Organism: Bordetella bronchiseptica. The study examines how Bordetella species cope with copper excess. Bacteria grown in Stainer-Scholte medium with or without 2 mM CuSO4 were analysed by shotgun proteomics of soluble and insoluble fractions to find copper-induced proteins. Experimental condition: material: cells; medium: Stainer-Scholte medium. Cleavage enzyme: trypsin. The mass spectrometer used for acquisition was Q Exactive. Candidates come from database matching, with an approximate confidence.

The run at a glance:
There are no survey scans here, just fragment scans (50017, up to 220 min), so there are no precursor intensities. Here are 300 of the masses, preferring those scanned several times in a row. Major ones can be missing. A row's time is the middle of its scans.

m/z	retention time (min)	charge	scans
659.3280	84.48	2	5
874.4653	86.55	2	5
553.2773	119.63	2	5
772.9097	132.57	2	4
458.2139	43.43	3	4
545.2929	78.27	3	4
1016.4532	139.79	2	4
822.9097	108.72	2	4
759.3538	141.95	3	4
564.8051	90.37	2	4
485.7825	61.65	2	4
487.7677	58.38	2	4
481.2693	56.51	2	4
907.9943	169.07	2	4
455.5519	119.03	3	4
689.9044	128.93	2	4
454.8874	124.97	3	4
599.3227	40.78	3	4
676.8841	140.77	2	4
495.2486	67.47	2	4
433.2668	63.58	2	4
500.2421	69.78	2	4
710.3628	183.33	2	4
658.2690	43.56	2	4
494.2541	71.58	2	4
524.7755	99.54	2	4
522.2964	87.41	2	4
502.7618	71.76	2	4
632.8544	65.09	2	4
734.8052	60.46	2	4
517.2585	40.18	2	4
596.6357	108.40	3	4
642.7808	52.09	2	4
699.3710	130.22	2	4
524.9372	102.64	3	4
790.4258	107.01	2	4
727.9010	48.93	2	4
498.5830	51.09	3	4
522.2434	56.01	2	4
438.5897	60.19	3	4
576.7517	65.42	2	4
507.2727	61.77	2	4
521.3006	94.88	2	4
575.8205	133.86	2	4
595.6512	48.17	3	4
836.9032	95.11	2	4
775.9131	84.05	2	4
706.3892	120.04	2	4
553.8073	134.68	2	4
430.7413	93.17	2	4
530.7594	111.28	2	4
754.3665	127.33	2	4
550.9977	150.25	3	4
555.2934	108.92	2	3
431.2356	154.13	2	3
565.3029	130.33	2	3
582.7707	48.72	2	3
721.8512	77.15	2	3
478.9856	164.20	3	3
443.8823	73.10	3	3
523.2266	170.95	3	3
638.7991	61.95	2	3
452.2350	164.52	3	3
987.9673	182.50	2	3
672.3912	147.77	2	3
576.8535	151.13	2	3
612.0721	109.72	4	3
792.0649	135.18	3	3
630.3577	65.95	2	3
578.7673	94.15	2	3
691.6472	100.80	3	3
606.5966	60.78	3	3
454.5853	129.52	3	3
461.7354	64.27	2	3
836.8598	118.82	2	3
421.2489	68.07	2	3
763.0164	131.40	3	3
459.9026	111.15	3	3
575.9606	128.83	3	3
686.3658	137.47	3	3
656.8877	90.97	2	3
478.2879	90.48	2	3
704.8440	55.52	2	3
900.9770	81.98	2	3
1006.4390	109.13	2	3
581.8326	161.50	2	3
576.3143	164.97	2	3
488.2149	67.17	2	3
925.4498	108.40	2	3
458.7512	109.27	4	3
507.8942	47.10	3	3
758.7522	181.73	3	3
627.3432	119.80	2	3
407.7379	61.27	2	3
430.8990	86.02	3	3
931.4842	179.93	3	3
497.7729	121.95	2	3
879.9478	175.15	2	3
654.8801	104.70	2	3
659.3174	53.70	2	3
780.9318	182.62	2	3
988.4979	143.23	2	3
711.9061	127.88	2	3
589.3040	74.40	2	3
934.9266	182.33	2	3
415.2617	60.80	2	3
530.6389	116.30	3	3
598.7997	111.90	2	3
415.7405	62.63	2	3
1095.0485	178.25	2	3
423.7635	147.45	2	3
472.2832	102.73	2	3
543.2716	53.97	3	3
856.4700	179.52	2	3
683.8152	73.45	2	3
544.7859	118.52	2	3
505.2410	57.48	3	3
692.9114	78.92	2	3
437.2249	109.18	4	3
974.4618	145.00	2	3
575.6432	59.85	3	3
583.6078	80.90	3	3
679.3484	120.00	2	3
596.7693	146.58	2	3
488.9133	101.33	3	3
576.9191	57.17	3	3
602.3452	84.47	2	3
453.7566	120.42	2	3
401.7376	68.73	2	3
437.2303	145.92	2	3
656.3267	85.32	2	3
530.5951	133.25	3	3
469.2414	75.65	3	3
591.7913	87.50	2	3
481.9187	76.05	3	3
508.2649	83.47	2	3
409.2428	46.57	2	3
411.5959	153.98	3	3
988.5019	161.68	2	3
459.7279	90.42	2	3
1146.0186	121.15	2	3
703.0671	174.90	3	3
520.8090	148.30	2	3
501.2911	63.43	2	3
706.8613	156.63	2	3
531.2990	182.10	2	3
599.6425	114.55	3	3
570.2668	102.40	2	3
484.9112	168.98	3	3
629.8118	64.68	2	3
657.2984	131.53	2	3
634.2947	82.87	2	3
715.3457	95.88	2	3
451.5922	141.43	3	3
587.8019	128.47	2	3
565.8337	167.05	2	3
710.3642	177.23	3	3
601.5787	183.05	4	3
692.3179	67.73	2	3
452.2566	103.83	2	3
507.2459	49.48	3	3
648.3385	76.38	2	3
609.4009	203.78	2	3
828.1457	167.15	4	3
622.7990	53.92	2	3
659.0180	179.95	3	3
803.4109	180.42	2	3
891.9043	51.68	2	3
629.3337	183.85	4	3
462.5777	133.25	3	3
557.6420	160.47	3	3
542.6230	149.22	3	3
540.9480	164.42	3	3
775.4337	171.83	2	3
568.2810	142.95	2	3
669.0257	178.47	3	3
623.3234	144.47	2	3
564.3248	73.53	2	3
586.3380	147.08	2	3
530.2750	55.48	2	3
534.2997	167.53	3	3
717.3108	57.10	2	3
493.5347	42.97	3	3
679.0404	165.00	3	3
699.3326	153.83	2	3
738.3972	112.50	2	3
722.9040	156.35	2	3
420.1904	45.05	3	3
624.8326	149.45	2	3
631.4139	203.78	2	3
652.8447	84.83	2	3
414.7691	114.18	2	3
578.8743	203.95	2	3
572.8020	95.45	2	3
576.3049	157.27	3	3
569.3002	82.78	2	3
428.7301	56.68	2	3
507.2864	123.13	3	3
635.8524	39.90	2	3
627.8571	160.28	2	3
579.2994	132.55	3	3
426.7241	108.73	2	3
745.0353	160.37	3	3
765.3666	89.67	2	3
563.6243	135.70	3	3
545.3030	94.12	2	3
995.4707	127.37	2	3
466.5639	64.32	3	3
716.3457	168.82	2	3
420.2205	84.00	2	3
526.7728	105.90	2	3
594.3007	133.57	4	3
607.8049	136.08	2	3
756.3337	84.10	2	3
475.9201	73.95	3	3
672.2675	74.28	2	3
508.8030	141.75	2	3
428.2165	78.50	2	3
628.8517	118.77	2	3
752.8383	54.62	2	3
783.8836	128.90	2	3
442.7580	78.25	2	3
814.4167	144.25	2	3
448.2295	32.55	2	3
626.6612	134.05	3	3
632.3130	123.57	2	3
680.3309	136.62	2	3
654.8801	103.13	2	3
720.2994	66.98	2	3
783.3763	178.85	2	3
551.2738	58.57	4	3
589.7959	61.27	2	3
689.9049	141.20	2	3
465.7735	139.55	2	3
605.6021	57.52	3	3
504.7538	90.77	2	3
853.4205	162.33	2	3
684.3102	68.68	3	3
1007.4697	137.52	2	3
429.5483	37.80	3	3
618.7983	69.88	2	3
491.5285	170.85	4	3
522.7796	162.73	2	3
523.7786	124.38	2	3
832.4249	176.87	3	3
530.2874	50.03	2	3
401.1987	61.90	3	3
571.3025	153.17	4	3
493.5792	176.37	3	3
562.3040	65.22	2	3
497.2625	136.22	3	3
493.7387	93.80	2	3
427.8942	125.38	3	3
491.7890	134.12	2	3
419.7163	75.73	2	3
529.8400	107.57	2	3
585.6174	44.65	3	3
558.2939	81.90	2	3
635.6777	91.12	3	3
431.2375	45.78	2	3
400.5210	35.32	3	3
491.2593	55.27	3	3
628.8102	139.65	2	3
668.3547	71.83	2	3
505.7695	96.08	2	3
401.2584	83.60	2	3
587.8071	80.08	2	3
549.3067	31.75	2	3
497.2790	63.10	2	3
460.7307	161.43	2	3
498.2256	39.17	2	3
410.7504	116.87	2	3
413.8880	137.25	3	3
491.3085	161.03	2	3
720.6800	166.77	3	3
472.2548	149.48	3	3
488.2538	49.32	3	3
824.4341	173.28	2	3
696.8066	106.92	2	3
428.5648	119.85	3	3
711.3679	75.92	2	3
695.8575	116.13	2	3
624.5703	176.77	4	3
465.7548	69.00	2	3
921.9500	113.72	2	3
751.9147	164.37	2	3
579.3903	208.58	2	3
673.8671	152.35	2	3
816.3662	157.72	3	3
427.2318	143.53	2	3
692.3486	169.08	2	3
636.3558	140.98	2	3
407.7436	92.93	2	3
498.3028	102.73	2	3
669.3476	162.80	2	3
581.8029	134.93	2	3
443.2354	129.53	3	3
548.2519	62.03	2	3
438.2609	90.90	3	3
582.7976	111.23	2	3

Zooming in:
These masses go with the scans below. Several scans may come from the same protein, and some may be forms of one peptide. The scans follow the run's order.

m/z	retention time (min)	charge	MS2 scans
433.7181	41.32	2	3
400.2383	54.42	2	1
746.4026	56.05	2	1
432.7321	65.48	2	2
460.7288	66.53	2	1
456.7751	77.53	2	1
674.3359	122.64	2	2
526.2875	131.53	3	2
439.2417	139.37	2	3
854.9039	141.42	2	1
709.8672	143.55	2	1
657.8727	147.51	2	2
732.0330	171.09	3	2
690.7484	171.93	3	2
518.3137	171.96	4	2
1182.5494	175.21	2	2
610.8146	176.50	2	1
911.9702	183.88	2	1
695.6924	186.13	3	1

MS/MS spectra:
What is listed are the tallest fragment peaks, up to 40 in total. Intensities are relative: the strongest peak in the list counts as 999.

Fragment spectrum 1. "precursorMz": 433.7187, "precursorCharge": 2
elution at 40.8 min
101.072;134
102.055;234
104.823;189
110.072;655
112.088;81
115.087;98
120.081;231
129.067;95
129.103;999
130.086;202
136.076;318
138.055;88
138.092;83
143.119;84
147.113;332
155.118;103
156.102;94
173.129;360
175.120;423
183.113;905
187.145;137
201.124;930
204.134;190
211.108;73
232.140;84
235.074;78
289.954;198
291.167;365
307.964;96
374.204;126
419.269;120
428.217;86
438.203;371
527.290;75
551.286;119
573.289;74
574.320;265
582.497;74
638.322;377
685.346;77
Interpretation: EVSLM(+15.99)SGK
Estimated probability: 99%
From: D-alanine--D-alanine ligase (ddl, Q7WFS4)
Peak annotations:
m/z 102.055: a1
m/z 129.103: y1-H2O
m/z 130.086: y1-NH3
m/z 147.113: y1
m/z 201.124: a2
m/z 204.134: y2
m/z 211.108: b2-H2O
m/z 291.167: y3
m/z 374.204: y4-CH4SO
m/z 438.203: y4
m/z 551.286: y5
m/z 574.320: y6-CH4SO
m/z 638.322: y6

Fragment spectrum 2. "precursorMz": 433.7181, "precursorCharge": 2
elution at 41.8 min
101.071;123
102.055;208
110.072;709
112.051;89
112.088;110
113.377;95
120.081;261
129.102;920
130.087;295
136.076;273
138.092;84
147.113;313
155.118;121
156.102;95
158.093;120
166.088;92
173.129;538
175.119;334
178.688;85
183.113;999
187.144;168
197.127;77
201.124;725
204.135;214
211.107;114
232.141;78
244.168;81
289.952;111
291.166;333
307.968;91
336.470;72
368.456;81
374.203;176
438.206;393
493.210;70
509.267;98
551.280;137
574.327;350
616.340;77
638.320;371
Same precursor as scan 1. Recurring here: scan 1's y1, y2, y3, y4, y5 and y6.
Interpretation: EVSLM(+15.99)SGK
Estimated probability: 99%
From: D-alanine--D-alanine ligase (ddl, Q7WFS4)
Peak annotations:
m/z 102.055: a1
m/z 129.102: y1-H2O
m/z 130.087: y1-NH3
m/z 147.113: y1
m/z 201.124: a2
m/z 204.135: y2
m/z 211.107: b2-H2O
m/z 291.166: y3
m/z 374.203: y4-CH4SO
m/z 438.206: y4
m/z 551.280: y5
m/z 638.320: y6

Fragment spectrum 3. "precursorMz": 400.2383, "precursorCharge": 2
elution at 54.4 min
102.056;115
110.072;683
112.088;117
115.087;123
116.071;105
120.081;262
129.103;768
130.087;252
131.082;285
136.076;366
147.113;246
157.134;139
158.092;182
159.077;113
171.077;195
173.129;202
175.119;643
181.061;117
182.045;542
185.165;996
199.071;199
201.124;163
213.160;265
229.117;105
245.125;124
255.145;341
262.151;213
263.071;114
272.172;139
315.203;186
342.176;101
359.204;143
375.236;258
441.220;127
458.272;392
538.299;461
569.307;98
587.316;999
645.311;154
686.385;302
Interpretation: IVEVSPR
Estimated probability: 99%
From: HMGL-like protein (L490_5095, A0ABR4RFS1)
Peak annotations:
m/z 102.056: immonium E
m/z 112.088: immonium R-NH3
m/z 158.092: y1-NH3
m/z 175.119: y1
m/z 185.165: a2
m/z 201.124: internal VE-CO
m/z 213.160: b2
m/z 229.117: internal VE
m/z 255.145: y2-NH3
m/z 272.172: y2
m/z 342.176: y3-NH3
m/z 359.204: y3
m/z 458.272: y4
m/z 569.307: y5-H2O
m/z 587.316: y5
m/z 686.385: y6

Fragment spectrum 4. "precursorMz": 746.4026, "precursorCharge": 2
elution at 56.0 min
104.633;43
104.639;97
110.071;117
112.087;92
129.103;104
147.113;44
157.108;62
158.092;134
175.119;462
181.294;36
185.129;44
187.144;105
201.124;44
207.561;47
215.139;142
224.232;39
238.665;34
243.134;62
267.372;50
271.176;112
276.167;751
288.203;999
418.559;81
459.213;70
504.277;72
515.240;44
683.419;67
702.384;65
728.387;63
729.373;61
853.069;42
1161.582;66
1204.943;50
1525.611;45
Interpretation: none found

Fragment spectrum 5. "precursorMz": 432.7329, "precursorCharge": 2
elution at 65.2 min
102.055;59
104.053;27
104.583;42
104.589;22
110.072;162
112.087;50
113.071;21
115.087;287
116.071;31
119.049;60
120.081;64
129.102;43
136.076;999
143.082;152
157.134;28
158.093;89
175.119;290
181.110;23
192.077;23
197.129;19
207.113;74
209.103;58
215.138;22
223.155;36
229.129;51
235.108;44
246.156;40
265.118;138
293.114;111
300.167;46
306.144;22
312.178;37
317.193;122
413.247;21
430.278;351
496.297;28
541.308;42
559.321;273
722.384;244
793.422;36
Interpretation: AAYELAAR
Estimated probability: 99%
From: D-alanine--D-alanine ligase (ddl, Q7WFS4)
Peak annotations:
m/z 102.055: immonium E
m/z 112.087: immonium R-NH3
m/z 115.087: a2
m/z 136.076: immonium Y
m/z 143.082: b2
m/z 158.093: y1-NH3
m/z 175.119: y1
m/z 207.113: internal AY-CO
m/z 229.129: y2-NH3
m/z 235.108: internal AY
m/z 246.156: y2
m/z 265.118: internal YE-CO
m/z 293.114: internal YE
m/z 300.167: y3-NH3
m/z 306.144: b3
m/z 317.193: y3
m/z 413.247: y4-NH3
m/z 430.278: y4
m/z 541.308: y5-H2O
m/z 559.321: y5
m/z 722.384: y6
m/z 793.422: y7

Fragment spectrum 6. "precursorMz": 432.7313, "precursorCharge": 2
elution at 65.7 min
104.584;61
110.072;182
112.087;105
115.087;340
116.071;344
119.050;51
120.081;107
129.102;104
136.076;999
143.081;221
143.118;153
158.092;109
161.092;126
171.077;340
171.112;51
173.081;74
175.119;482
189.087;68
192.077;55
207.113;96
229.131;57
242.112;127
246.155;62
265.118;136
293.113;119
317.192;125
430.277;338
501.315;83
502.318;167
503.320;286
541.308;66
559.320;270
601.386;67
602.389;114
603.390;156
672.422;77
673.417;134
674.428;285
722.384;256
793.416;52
The same precursor as scan 5. Recurring here: scan 5's b2, y1, y2, y3, y4, y5, y6 and y7.
Interpretation: AAYELAAR
Estimated probability: 99%
From: D-alanine--D-alanine ligase (ddl, Q7WFS4)
Peak annotations:
m/z 112.087: immonium R-NH3
m/z 115.087: a2
m/z 136.076: immonium Y
m/z 143.081: b2
m/z 158.092: y1-NH3
m/z 175.119: y1
m/z 229.131: y2-NH3
m/z 246.155: y2
m/z 265.118: internal YE-CO
m/z 293.113: internal YE
m/z 317.192: y3
m/z 430.277: y4
m/z 541.308: y5-H2O
m/z 559.320: y5
m/z 722.384: y6
m/z 793.416: y7

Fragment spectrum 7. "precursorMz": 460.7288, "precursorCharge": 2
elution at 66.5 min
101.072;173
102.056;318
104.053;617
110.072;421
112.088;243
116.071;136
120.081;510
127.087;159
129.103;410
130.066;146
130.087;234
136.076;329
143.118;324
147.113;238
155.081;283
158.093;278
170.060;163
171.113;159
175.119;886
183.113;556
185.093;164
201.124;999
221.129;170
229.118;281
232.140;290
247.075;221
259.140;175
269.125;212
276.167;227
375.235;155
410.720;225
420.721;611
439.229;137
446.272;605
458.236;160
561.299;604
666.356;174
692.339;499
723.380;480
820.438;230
Interpretation: EVMDAVTR
Estimated probability: 99%
From: HMGL-like protein (L490_5095, A0ABR4RFS1)
Peak annotations:
m/z 102.056: a1
m/z 104.053: immonium M
m/z 112.088: immonium R-NH3
m/z 143.118: internal AV-CO
m/z 158.093: y1-NH3
m/z 171.113: internal AV
m/z 175.119: y1
m/z 201.124: a2
m/z 229.118: b2
m/z 247.075: internal MD
m/z 259.140: y2-NH3
m/z 276.167: y2
m/z 375.235: y3
m/z 446.272: y4
m/z 561.299: y5
m/z 692.339: y6

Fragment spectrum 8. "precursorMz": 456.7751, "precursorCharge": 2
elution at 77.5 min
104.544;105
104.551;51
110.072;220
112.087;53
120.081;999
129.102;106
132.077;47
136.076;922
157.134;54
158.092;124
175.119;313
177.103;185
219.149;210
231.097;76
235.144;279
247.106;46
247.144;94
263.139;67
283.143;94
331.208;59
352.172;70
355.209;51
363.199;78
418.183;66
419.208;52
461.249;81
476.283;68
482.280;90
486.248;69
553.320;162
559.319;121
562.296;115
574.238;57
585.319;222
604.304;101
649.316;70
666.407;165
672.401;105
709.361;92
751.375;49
Interpretation: VFIALHGR
Estimated probability: 99%
From: D-alanine--D-alanine ligase (ddl, Q7WFS4)
Peak annotations:
m/z 110.072: immonium H
m/z 112.087: immonium R-NH3
m/z 120.081: immonium F
m/z 158.092: y1-NH3
m/z 175.119: y1
m/z 219.149: a2
m/z 247.144: b2
m/z 352.172: y3-NH3
m/z 482.280: y4
m/z 553.320: y5
m/z 666.407: y6

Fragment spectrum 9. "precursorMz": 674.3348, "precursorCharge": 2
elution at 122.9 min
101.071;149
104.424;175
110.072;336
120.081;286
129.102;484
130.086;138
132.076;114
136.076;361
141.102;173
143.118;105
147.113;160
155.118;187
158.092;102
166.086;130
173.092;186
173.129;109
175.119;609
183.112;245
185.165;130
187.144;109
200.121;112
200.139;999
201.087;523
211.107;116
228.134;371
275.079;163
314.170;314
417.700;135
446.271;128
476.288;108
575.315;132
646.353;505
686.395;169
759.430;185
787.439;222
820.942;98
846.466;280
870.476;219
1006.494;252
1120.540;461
Interpretation: NINC(+57.02)SIAESIAR
Estimated probability: 99%
From: HMGL-like protein (L490_5095, A0ABR4RFS1)
Peak annotations:
m/z 158.092: y1-NH3
m/z 173.092: internal AE-CO
m/z 175.119: y1
m/z 200.139: a2
m/z 201.087: internal AE
m/z 211.107: b2-NH3
m/z 228.134: b2
m/z 275.079: internal NC(+57.02)
m/z 314.170: internal IAE
m/z 446.271: y4
m/z 575.315: y5
m/z 646.353: y6
m/z 759.430: y7
m/z 846.466: y8
m/z 1006.494: y9
m/z 1120.540: y10

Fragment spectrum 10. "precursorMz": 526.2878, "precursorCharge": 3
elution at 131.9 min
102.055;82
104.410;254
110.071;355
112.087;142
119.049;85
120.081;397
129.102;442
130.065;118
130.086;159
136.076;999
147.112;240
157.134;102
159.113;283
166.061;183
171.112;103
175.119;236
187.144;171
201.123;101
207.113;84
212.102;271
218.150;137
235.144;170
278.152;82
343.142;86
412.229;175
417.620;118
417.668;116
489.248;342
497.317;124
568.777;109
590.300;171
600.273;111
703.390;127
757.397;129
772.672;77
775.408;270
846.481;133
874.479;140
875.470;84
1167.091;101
Interpretation: RPGTIYSVLTPNMK
Estimated probability: 99%
From: HMGL-like protein (L490_5095, A0ABR4RFS1)
Peak annotations:
m/z 112.087: immonium R-NH3
m/z 129.102: y1-H2O
m/z 130.086: y1-NH3
m/z 136.076: immonium Y
m/z 147.112: y1
m/z 278.152: y2
m/z 343.142: internal PNM
m/z 412.229: b4
m/z 489.248: y4
m/z 590.300: y5
m/z 757.397: b7-H2O
m/z 775.408: b7
m/z 846.481: a8
m/z 874.479: b8

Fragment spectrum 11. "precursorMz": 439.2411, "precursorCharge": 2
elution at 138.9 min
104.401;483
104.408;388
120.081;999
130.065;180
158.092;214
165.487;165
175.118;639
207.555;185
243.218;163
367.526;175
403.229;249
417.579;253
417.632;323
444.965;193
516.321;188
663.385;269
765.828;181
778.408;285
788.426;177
Interpretation: VDFILDR
Estimated probability: 99%
From: D-alanine--D-alanine ligase (ddl, Q7WFS4)
Peak annotations:
m/z 120.081: immonium F
m/z 158.092: y1-NH3
m/z 175.118: y1
m/z 403.229: y3
m/z 663.385: y5
m/z 778.408: y6

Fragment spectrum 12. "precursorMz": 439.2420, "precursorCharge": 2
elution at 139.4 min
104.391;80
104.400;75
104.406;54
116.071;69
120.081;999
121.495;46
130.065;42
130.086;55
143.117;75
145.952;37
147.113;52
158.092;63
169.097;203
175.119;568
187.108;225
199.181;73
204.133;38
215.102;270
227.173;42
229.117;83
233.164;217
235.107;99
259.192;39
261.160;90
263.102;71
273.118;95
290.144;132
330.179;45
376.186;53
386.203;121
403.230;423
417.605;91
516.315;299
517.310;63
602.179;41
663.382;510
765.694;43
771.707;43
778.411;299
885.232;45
Same precursor as scan 11. Recurring here: scan 11's y1, y3, y5 and y6.
Interpretation: VDFILDR
Estimated probability: 99%
From: D-alanine--D-alanine ligase (ddl, Q7WFS4)
Peak annotations:
m/z 120.081: immonium F
m/z 158.092: y1-NH3
m/z 175.119: y1
m/z 187.108: a2
m/z 199.181: internal IL-CO
m/z 215.102: b2
m/z 227.173: internal IL
m/z 229.117: internal LD
m/z 233.164: internal FI-CO
m/z 235.107: internal DF-CO
m/z 261.160: internal FI
m/z 263.102: internal DF
m/z 273.118: y2-NH3
m/z 290.144: y2
m/z 376.186: internal DFI
m/z 386.203: y3-NH3
m/z 403.230: y3
m/z 516.315: y4
m/z 663.382: y5
m/z 778.411: y6

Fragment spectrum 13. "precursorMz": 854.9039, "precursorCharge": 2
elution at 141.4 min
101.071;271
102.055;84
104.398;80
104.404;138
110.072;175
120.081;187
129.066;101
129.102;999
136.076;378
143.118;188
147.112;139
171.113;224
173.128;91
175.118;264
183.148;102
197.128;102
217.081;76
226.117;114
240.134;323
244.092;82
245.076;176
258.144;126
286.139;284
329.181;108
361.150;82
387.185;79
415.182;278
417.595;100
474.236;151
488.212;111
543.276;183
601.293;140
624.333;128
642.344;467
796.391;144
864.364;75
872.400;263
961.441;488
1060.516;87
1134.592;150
Interpretation: unknown

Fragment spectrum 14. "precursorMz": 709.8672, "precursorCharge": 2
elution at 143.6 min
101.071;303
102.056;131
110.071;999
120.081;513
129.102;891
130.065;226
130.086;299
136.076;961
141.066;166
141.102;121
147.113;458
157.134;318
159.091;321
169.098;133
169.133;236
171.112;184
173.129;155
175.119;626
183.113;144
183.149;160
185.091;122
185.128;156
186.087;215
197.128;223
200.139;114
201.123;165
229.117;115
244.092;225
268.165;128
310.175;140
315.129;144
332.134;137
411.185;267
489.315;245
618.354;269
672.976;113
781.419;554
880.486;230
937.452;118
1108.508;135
Interpretation: not identified

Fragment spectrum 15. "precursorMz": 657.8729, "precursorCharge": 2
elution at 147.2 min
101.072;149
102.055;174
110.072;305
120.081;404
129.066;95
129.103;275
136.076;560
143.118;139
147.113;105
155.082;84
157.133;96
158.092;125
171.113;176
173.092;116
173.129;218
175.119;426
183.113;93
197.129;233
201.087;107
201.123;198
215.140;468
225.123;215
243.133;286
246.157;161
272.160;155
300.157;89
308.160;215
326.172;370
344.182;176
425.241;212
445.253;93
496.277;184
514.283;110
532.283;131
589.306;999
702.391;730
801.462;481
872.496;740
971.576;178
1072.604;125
Interpretation: ELTVAVLGSGAAAR
Estimated probability: 99%
From: D-alanine--D-alanine ligase (ddl, Q7WFS4)
Peak annotations:
m/z 101.072: internal GA-CO
m/z 102.055: a1
m/z 129.066: internal GA
m/z 143.118: internal VA-CO
m/z 158.092: y1-NH3
m/z 171.113: internal VA
m/z 173.129: internal TV-CO
m/z 175.119: y1
m/z 183.113: internal TV-H2O
m/z 201.123: internal TV
m/z 215.140: a2
m/z 225.123: b2-H2O
m/z 243.133: b2
m/z 246.157: y2
m/z 272.160: internal TVA
m/z 326.172: b3-H2O
m/z 344.182: b3
m/z 425.241: b4-H2O
m/z 445.253: y5
m/z 496.277: b5-H2O
m/z 514.283: b5
m/z 532.283: y6
m/z 589.306: y7
m/z 702.391: y8
m/z 801.462: y9
m/z 872.496: y10
m/z 1072.604: y12

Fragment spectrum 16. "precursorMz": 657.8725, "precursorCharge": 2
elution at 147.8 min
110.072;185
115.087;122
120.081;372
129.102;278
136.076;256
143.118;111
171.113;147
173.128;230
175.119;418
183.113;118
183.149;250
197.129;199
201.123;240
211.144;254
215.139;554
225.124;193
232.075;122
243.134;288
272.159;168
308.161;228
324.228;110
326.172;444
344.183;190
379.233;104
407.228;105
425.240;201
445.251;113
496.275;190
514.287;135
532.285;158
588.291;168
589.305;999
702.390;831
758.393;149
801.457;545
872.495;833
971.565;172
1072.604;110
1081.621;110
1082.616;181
Same precursor as scan 15. Recurring here: that scan's y1, y5, y6, y7, y8, y9, y10 and y12.
Interpretation: ELTVAVLGSGAAAR
Estimated probability: 99%
From: D-alanine--D-alanine ligase (ddl, Q7WFS4)
Peak annotations:
m/z 143.118: internal VA-CO
m/z 171.113: internal VA
m/z 173.128: internal TV-CO
m/z 175.119: y1
m/z 183.113: internal TV-H2O
m/z 201.123: internal TV
m/z 215.139: a2
m/z 225.124: b2-H2O
m/z 243.134: b2
m/z 272.159: internal TVA
m/z 326.172: b3-H2O
m/z 344.183: b3
m/z 425.240: b4-H2O
m/z 445.251: y5
m/z 496.275: b5-H2O
m/z 514.287: b5
m/z 532.285: y6
m/z 589.305: y7
m/z 702.390: y8
m/z 801.457: y9
m/z 872.495: y10
m/z 971.565: y11
m/z 1072.604: y12

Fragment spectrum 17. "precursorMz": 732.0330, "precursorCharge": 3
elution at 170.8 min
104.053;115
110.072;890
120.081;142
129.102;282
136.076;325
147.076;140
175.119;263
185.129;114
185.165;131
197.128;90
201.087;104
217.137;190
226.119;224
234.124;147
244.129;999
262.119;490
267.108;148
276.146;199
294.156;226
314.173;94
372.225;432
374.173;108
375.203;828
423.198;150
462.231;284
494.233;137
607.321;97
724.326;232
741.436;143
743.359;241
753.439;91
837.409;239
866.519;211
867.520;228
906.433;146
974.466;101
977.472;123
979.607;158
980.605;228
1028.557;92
Interpretation: GVHEALLSAGVDAHLFDTGER
Estimated probability: 90%
From: D-alanine--D-alanine ligase (ddl, Q7WFS4)
Peak annotations:
m/z 110.072: immonium H
m/z 120.081: immonium F
m/z 129.102: a2
m/z 175.119: y1
m/z 276.146: b3-H2O
m/z 294.156: b3
m/z 314.173: internal EAL
m/z 423.198: b4
m/z 462.231: y4
m/z 494.233: b5
m/z 607.321: b6
m/z 724.326: y6
m/z 837.409: y7
m/z 974.466: y8

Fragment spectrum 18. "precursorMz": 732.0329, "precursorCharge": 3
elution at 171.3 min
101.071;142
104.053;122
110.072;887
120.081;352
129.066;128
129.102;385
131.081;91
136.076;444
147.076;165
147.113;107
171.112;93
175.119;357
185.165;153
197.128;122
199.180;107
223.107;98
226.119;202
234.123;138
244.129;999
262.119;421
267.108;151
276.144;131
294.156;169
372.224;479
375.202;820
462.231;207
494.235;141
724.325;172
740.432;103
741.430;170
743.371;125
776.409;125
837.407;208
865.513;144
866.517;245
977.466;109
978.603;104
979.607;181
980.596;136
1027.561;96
The same precursor as scan 17. Shared peaks include that scan's b3, b5, y1, y4, y6 and y7.
Interpretation: GVHEALLSAGVDAHLFDTGER
Estimated probability: 90%
From: D-alanine--D-alanine ligase (ddl, Q7WFS4)
Peak annotations:
m/z 110.072: immonium H
m/z 120.081: immonium F
m/z 129.102: a2
m/z 175.119: y1
m/z 223.107: y4-NH3²⁺
m/z 276.144: b3-H2O
m/z 294.156: b3
m/z 462.231: y4
m/z 494.235: b5
m/z 724.325: y6
m/z 837.407: y7

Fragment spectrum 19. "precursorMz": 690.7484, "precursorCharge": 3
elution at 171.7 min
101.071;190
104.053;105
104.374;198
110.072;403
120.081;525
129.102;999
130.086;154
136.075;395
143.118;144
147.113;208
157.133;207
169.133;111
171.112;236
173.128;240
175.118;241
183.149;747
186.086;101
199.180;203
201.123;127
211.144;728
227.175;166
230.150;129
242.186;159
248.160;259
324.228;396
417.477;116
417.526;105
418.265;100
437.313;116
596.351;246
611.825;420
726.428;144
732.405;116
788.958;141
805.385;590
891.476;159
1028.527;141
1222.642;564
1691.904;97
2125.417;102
Interpretation: LGLPLILKPPHEGSTVGITK
Estimated probability: 90%
From: D-alanine--D-alanine ligase (ddl, Q7WFS4)
Peak annotations:
m/z 110.072: immonium H
m/z 129.102: y1-H2O
m/z 130.086: y1-NH3
m/z 143.118: a2
m/z 147.113: y1
m/z 171.112: b2
m/z 201.123: y4-NH3²⁺
m/z 230.150: y2-H2O
m/z 248.160: y2
m/z 324.228: internal LPL
m/z 418.265: y4
m/z 437.313: internal LPLI
m/z 596.351: y17³⁺
m/z 611.825: y12²⁺
m/z 732.405: y14²⁺
m/z 788.958: y15²⁺
m/z 891.476: y9
m/z 1028.527: y10
m/z 1222.642: y12

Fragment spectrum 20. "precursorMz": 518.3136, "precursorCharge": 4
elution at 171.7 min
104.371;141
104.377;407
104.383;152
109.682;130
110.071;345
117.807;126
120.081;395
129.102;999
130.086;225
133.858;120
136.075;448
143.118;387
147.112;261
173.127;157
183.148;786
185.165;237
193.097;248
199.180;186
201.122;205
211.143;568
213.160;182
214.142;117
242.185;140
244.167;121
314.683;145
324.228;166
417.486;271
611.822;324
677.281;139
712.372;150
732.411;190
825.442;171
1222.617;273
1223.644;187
The same neutral mass as scan 19, at another charge and at about the same time. Shared peaks include scan 19's y1, y12²⁺ and y14²⁺.
Interpretation: LGLPLILKPPHEGSTVGITK
Estimated probability: 60%
From: D-alanine--D-alanine ligase (ddl, Q7WFS4), if the peptide is right
Peak annotations:
m/z 110.071: immonium H
m/z 129.102: y1-H2O
m/z 130.086: y1-NH3
m/z 143.118: a2
m/z 147.112: y1
m/z 201.122: y4-NH3²⁺
m/z 324.228: internal LPL
m/z 611.822: y12²⁺
m/z 732.411: y14²⁺

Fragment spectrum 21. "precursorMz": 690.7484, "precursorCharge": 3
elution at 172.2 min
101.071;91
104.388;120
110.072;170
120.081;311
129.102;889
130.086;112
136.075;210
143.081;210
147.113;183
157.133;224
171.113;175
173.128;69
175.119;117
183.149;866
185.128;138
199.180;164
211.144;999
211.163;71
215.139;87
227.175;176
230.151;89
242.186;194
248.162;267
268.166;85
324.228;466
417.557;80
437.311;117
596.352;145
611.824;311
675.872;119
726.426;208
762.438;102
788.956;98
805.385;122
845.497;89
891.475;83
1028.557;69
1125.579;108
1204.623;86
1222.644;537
The same precursor as scan 19. Shared peaks include scan 19's b2, y1, y2, y9, y12, y12²⁺, y15²⁺ and y17³⁺.
Interpretation: LGLPLILKPPHEGSTVGITK
Estimated probability: 99%
From: D-alanine--D-alanine ligase (ddl, Q7WFS4)
Peak annotations:
m/z 110.072: immonium H
m/z 129.102: y1-H2O
m/z 130.086: y1-NH3
m/z 147.113: y1
m/z 171.113: b2
m/z 230.151: y2-H2O
m/z 248.162: y2
m/z 268.166: internal GLP
m/z 324.228: internal LPL
m/z 437.311: internal LPLI
m/z 596.352: y17³⁺
m/z 611.824: y12²⁺
m/z 675.872: y13²⁺
m/z 762.438: y8
m/z 788.956: y15²⁺
m/z 845.497: y16²⁺
m/z 891.475: y9
m/z 1125.579: y11
m/z 1204.623: y12-H2O
m/z 1222.644: y12

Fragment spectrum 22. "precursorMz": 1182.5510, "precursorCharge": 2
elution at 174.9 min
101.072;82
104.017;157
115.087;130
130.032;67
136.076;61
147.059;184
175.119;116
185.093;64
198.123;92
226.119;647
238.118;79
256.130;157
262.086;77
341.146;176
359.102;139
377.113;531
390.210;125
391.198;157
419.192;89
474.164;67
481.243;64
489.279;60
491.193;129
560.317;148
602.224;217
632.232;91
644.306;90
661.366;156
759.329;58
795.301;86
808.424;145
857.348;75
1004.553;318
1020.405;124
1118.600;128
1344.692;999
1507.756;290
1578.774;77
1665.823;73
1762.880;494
Interpretation: no peptide assigned

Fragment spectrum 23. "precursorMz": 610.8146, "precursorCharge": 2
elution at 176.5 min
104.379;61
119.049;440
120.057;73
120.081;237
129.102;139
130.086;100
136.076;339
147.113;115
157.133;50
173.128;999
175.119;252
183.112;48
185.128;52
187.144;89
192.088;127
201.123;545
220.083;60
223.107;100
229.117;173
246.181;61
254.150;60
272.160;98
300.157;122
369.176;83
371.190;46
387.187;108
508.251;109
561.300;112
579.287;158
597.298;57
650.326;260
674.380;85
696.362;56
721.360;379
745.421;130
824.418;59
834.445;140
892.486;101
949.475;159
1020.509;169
Interpretation: SLADLAAAGFER
Estimated probability: 99%
From: D-alanine--D-alanine ligase (ddl, Q7WFS4)
Peak annotations:
m/z 120.081: immonium F
m/z 157.133: internal LA-CO
m/z 173.128: a2
m/z 175.119: y1
m/z 183.112: b2-H2O
m/z 185.128: internal LA
m/z 201.123: b2
m/z 254.150: b3-H2O
m/z 272.160: b3
m/z 300.157: internal LAD
m/z 369.176: b4-H2O
m/z 371.190: internal ADLA
m/z 387.187: b4
m/z 508.251: y4
m/z 579.287: y5
m/z 650.326: y6
m/z 721.360: y7
m/z 834.445: y8
m/z 949.475: y9
m/z 1020.509: y10
Probably co-isolated: IDVFAITSPTR (2+), giving b2 229.117, y5 561.300, y6 674.380, y7 745.421, y8 892.486

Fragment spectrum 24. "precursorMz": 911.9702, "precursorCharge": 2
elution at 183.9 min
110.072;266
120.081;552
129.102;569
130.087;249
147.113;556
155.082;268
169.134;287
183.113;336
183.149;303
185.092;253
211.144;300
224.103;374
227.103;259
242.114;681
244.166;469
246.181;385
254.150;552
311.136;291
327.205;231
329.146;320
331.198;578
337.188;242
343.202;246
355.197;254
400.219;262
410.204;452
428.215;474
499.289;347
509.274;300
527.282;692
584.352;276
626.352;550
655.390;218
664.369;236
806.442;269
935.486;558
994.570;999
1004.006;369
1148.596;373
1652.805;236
Interpretation: LSAAGFQNVEAASFVSPK
Estimated probability: 99%
From: HMGL-like protein (L490_5095, A0ABR4RFS1)
Peak annotations:
m/z 120.081: immonium F
m/z 129.102: y1-H2O
m/z 130.087: y1-NH3
m/z 147.113: y1
m/z 183.113: b2-H2O
m/z 244.166: y2
m/z 254.150: b3-H2O
m/z 331.198: y3
m/z 400.219: b5
m/z 664.369: y6
m/z 806.442: y8
m/z 935.486: y9
m/z 1148.596: y11

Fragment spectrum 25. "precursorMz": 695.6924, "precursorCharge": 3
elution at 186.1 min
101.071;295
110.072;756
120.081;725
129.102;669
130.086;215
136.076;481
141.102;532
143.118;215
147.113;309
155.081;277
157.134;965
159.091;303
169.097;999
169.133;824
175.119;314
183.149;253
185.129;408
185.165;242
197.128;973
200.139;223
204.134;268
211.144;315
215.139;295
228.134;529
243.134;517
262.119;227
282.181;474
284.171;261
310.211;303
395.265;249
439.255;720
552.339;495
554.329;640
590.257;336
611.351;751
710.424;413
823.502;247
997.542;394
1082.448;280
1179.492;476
Interpretation: ALPVIEIVAPGGNYDYEHK
Estimated probability: 90%
From: D-alanine--D-alanine ligase (ddl, Q7WFS4)
Peak annotations:
m/z 110.072: immonium H
m/z 129.102: y1-H2O
m/z 130.086: y1-NH3
m/z 136.076: immonium Y
m/z 147.113: y1
m/z 157.134: a2
m/z 185.129: b2
m/z 282.181: b3
m/z 284.171: y2
m/z 310.211: internal LPV
m/z 439.255: internal PVIE
m/z 552.339: internal PVIEI
m/z 590.257: y10²⁺
m/z 1082.448: y9

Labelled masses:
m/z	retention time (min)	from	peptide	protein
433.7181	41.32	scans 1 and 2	EVSLM(+15.99)SGK	ddl
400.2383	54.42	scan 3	IVEVSPR	HMGL-like protein (A0ABR4RFS1)
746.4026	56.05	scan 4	unknown	-
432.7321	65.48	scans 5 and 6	AAYELAAR	ddl
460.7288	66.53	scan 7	EVMDAVTR	HMGL-like protein (A0ABR4RFS1)
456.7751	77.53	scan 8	VFIALHGR	ddl
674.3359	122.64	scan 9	NINC(+57.02)SIAESIAR	HMGL-like protein (A0ABR4RFS1)
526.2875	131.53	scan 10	RPGTIYSVLTPNMK	HMGL-like protein (A0ABR4RFS1)
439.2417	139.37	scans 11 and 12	VDFILDR	ddl
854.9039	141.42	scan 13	unknown	-
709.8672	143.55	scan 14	unknown	-
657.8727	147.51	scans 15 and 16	ELTVAVLGSGAAAR	ddl
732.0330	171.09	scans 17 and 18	GVHEALLSAGVDAHLFDTGER	ddl
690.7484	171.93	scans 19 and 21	LGLPLILKPPHEGSTVGITK	ddl
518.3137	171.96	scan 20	LGLPLILKPPHEGSTVGITK (uncertain)	ddl, if the peptide is right
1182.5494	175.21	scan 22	unknown	-
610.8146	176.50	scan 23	SLADLAAAGFER	ddl
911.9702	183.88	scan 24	LSAAGFQNVEAASFVSPK	HMGL-like protein (A0ABR4RFS1)
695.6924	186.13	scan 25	ALPVIEIVAPGGNYDYEHK	ddl

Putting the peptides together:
- Scans 1, 2, 5, 6, 8, 11, 12, 15, 16, 17, 18, 19, 21, 23 and 25: 9 peptides of D-alanine--D-alanine ligase (ddl, Q7WFS4). These scans cover residues 20-68, 133-152, 161-168, 183-215 and 256-262 of its 316 residues. Scan 20 may belong here too.
- Scans 3, 7, 9, 10 and 24: 5 peptides of HMGL-like protein (L490_5095, A0ABR4RFS1). These scans cover residues 9-15, 37-54, 72-85, 112-123 and 190-197 of its 302 residues.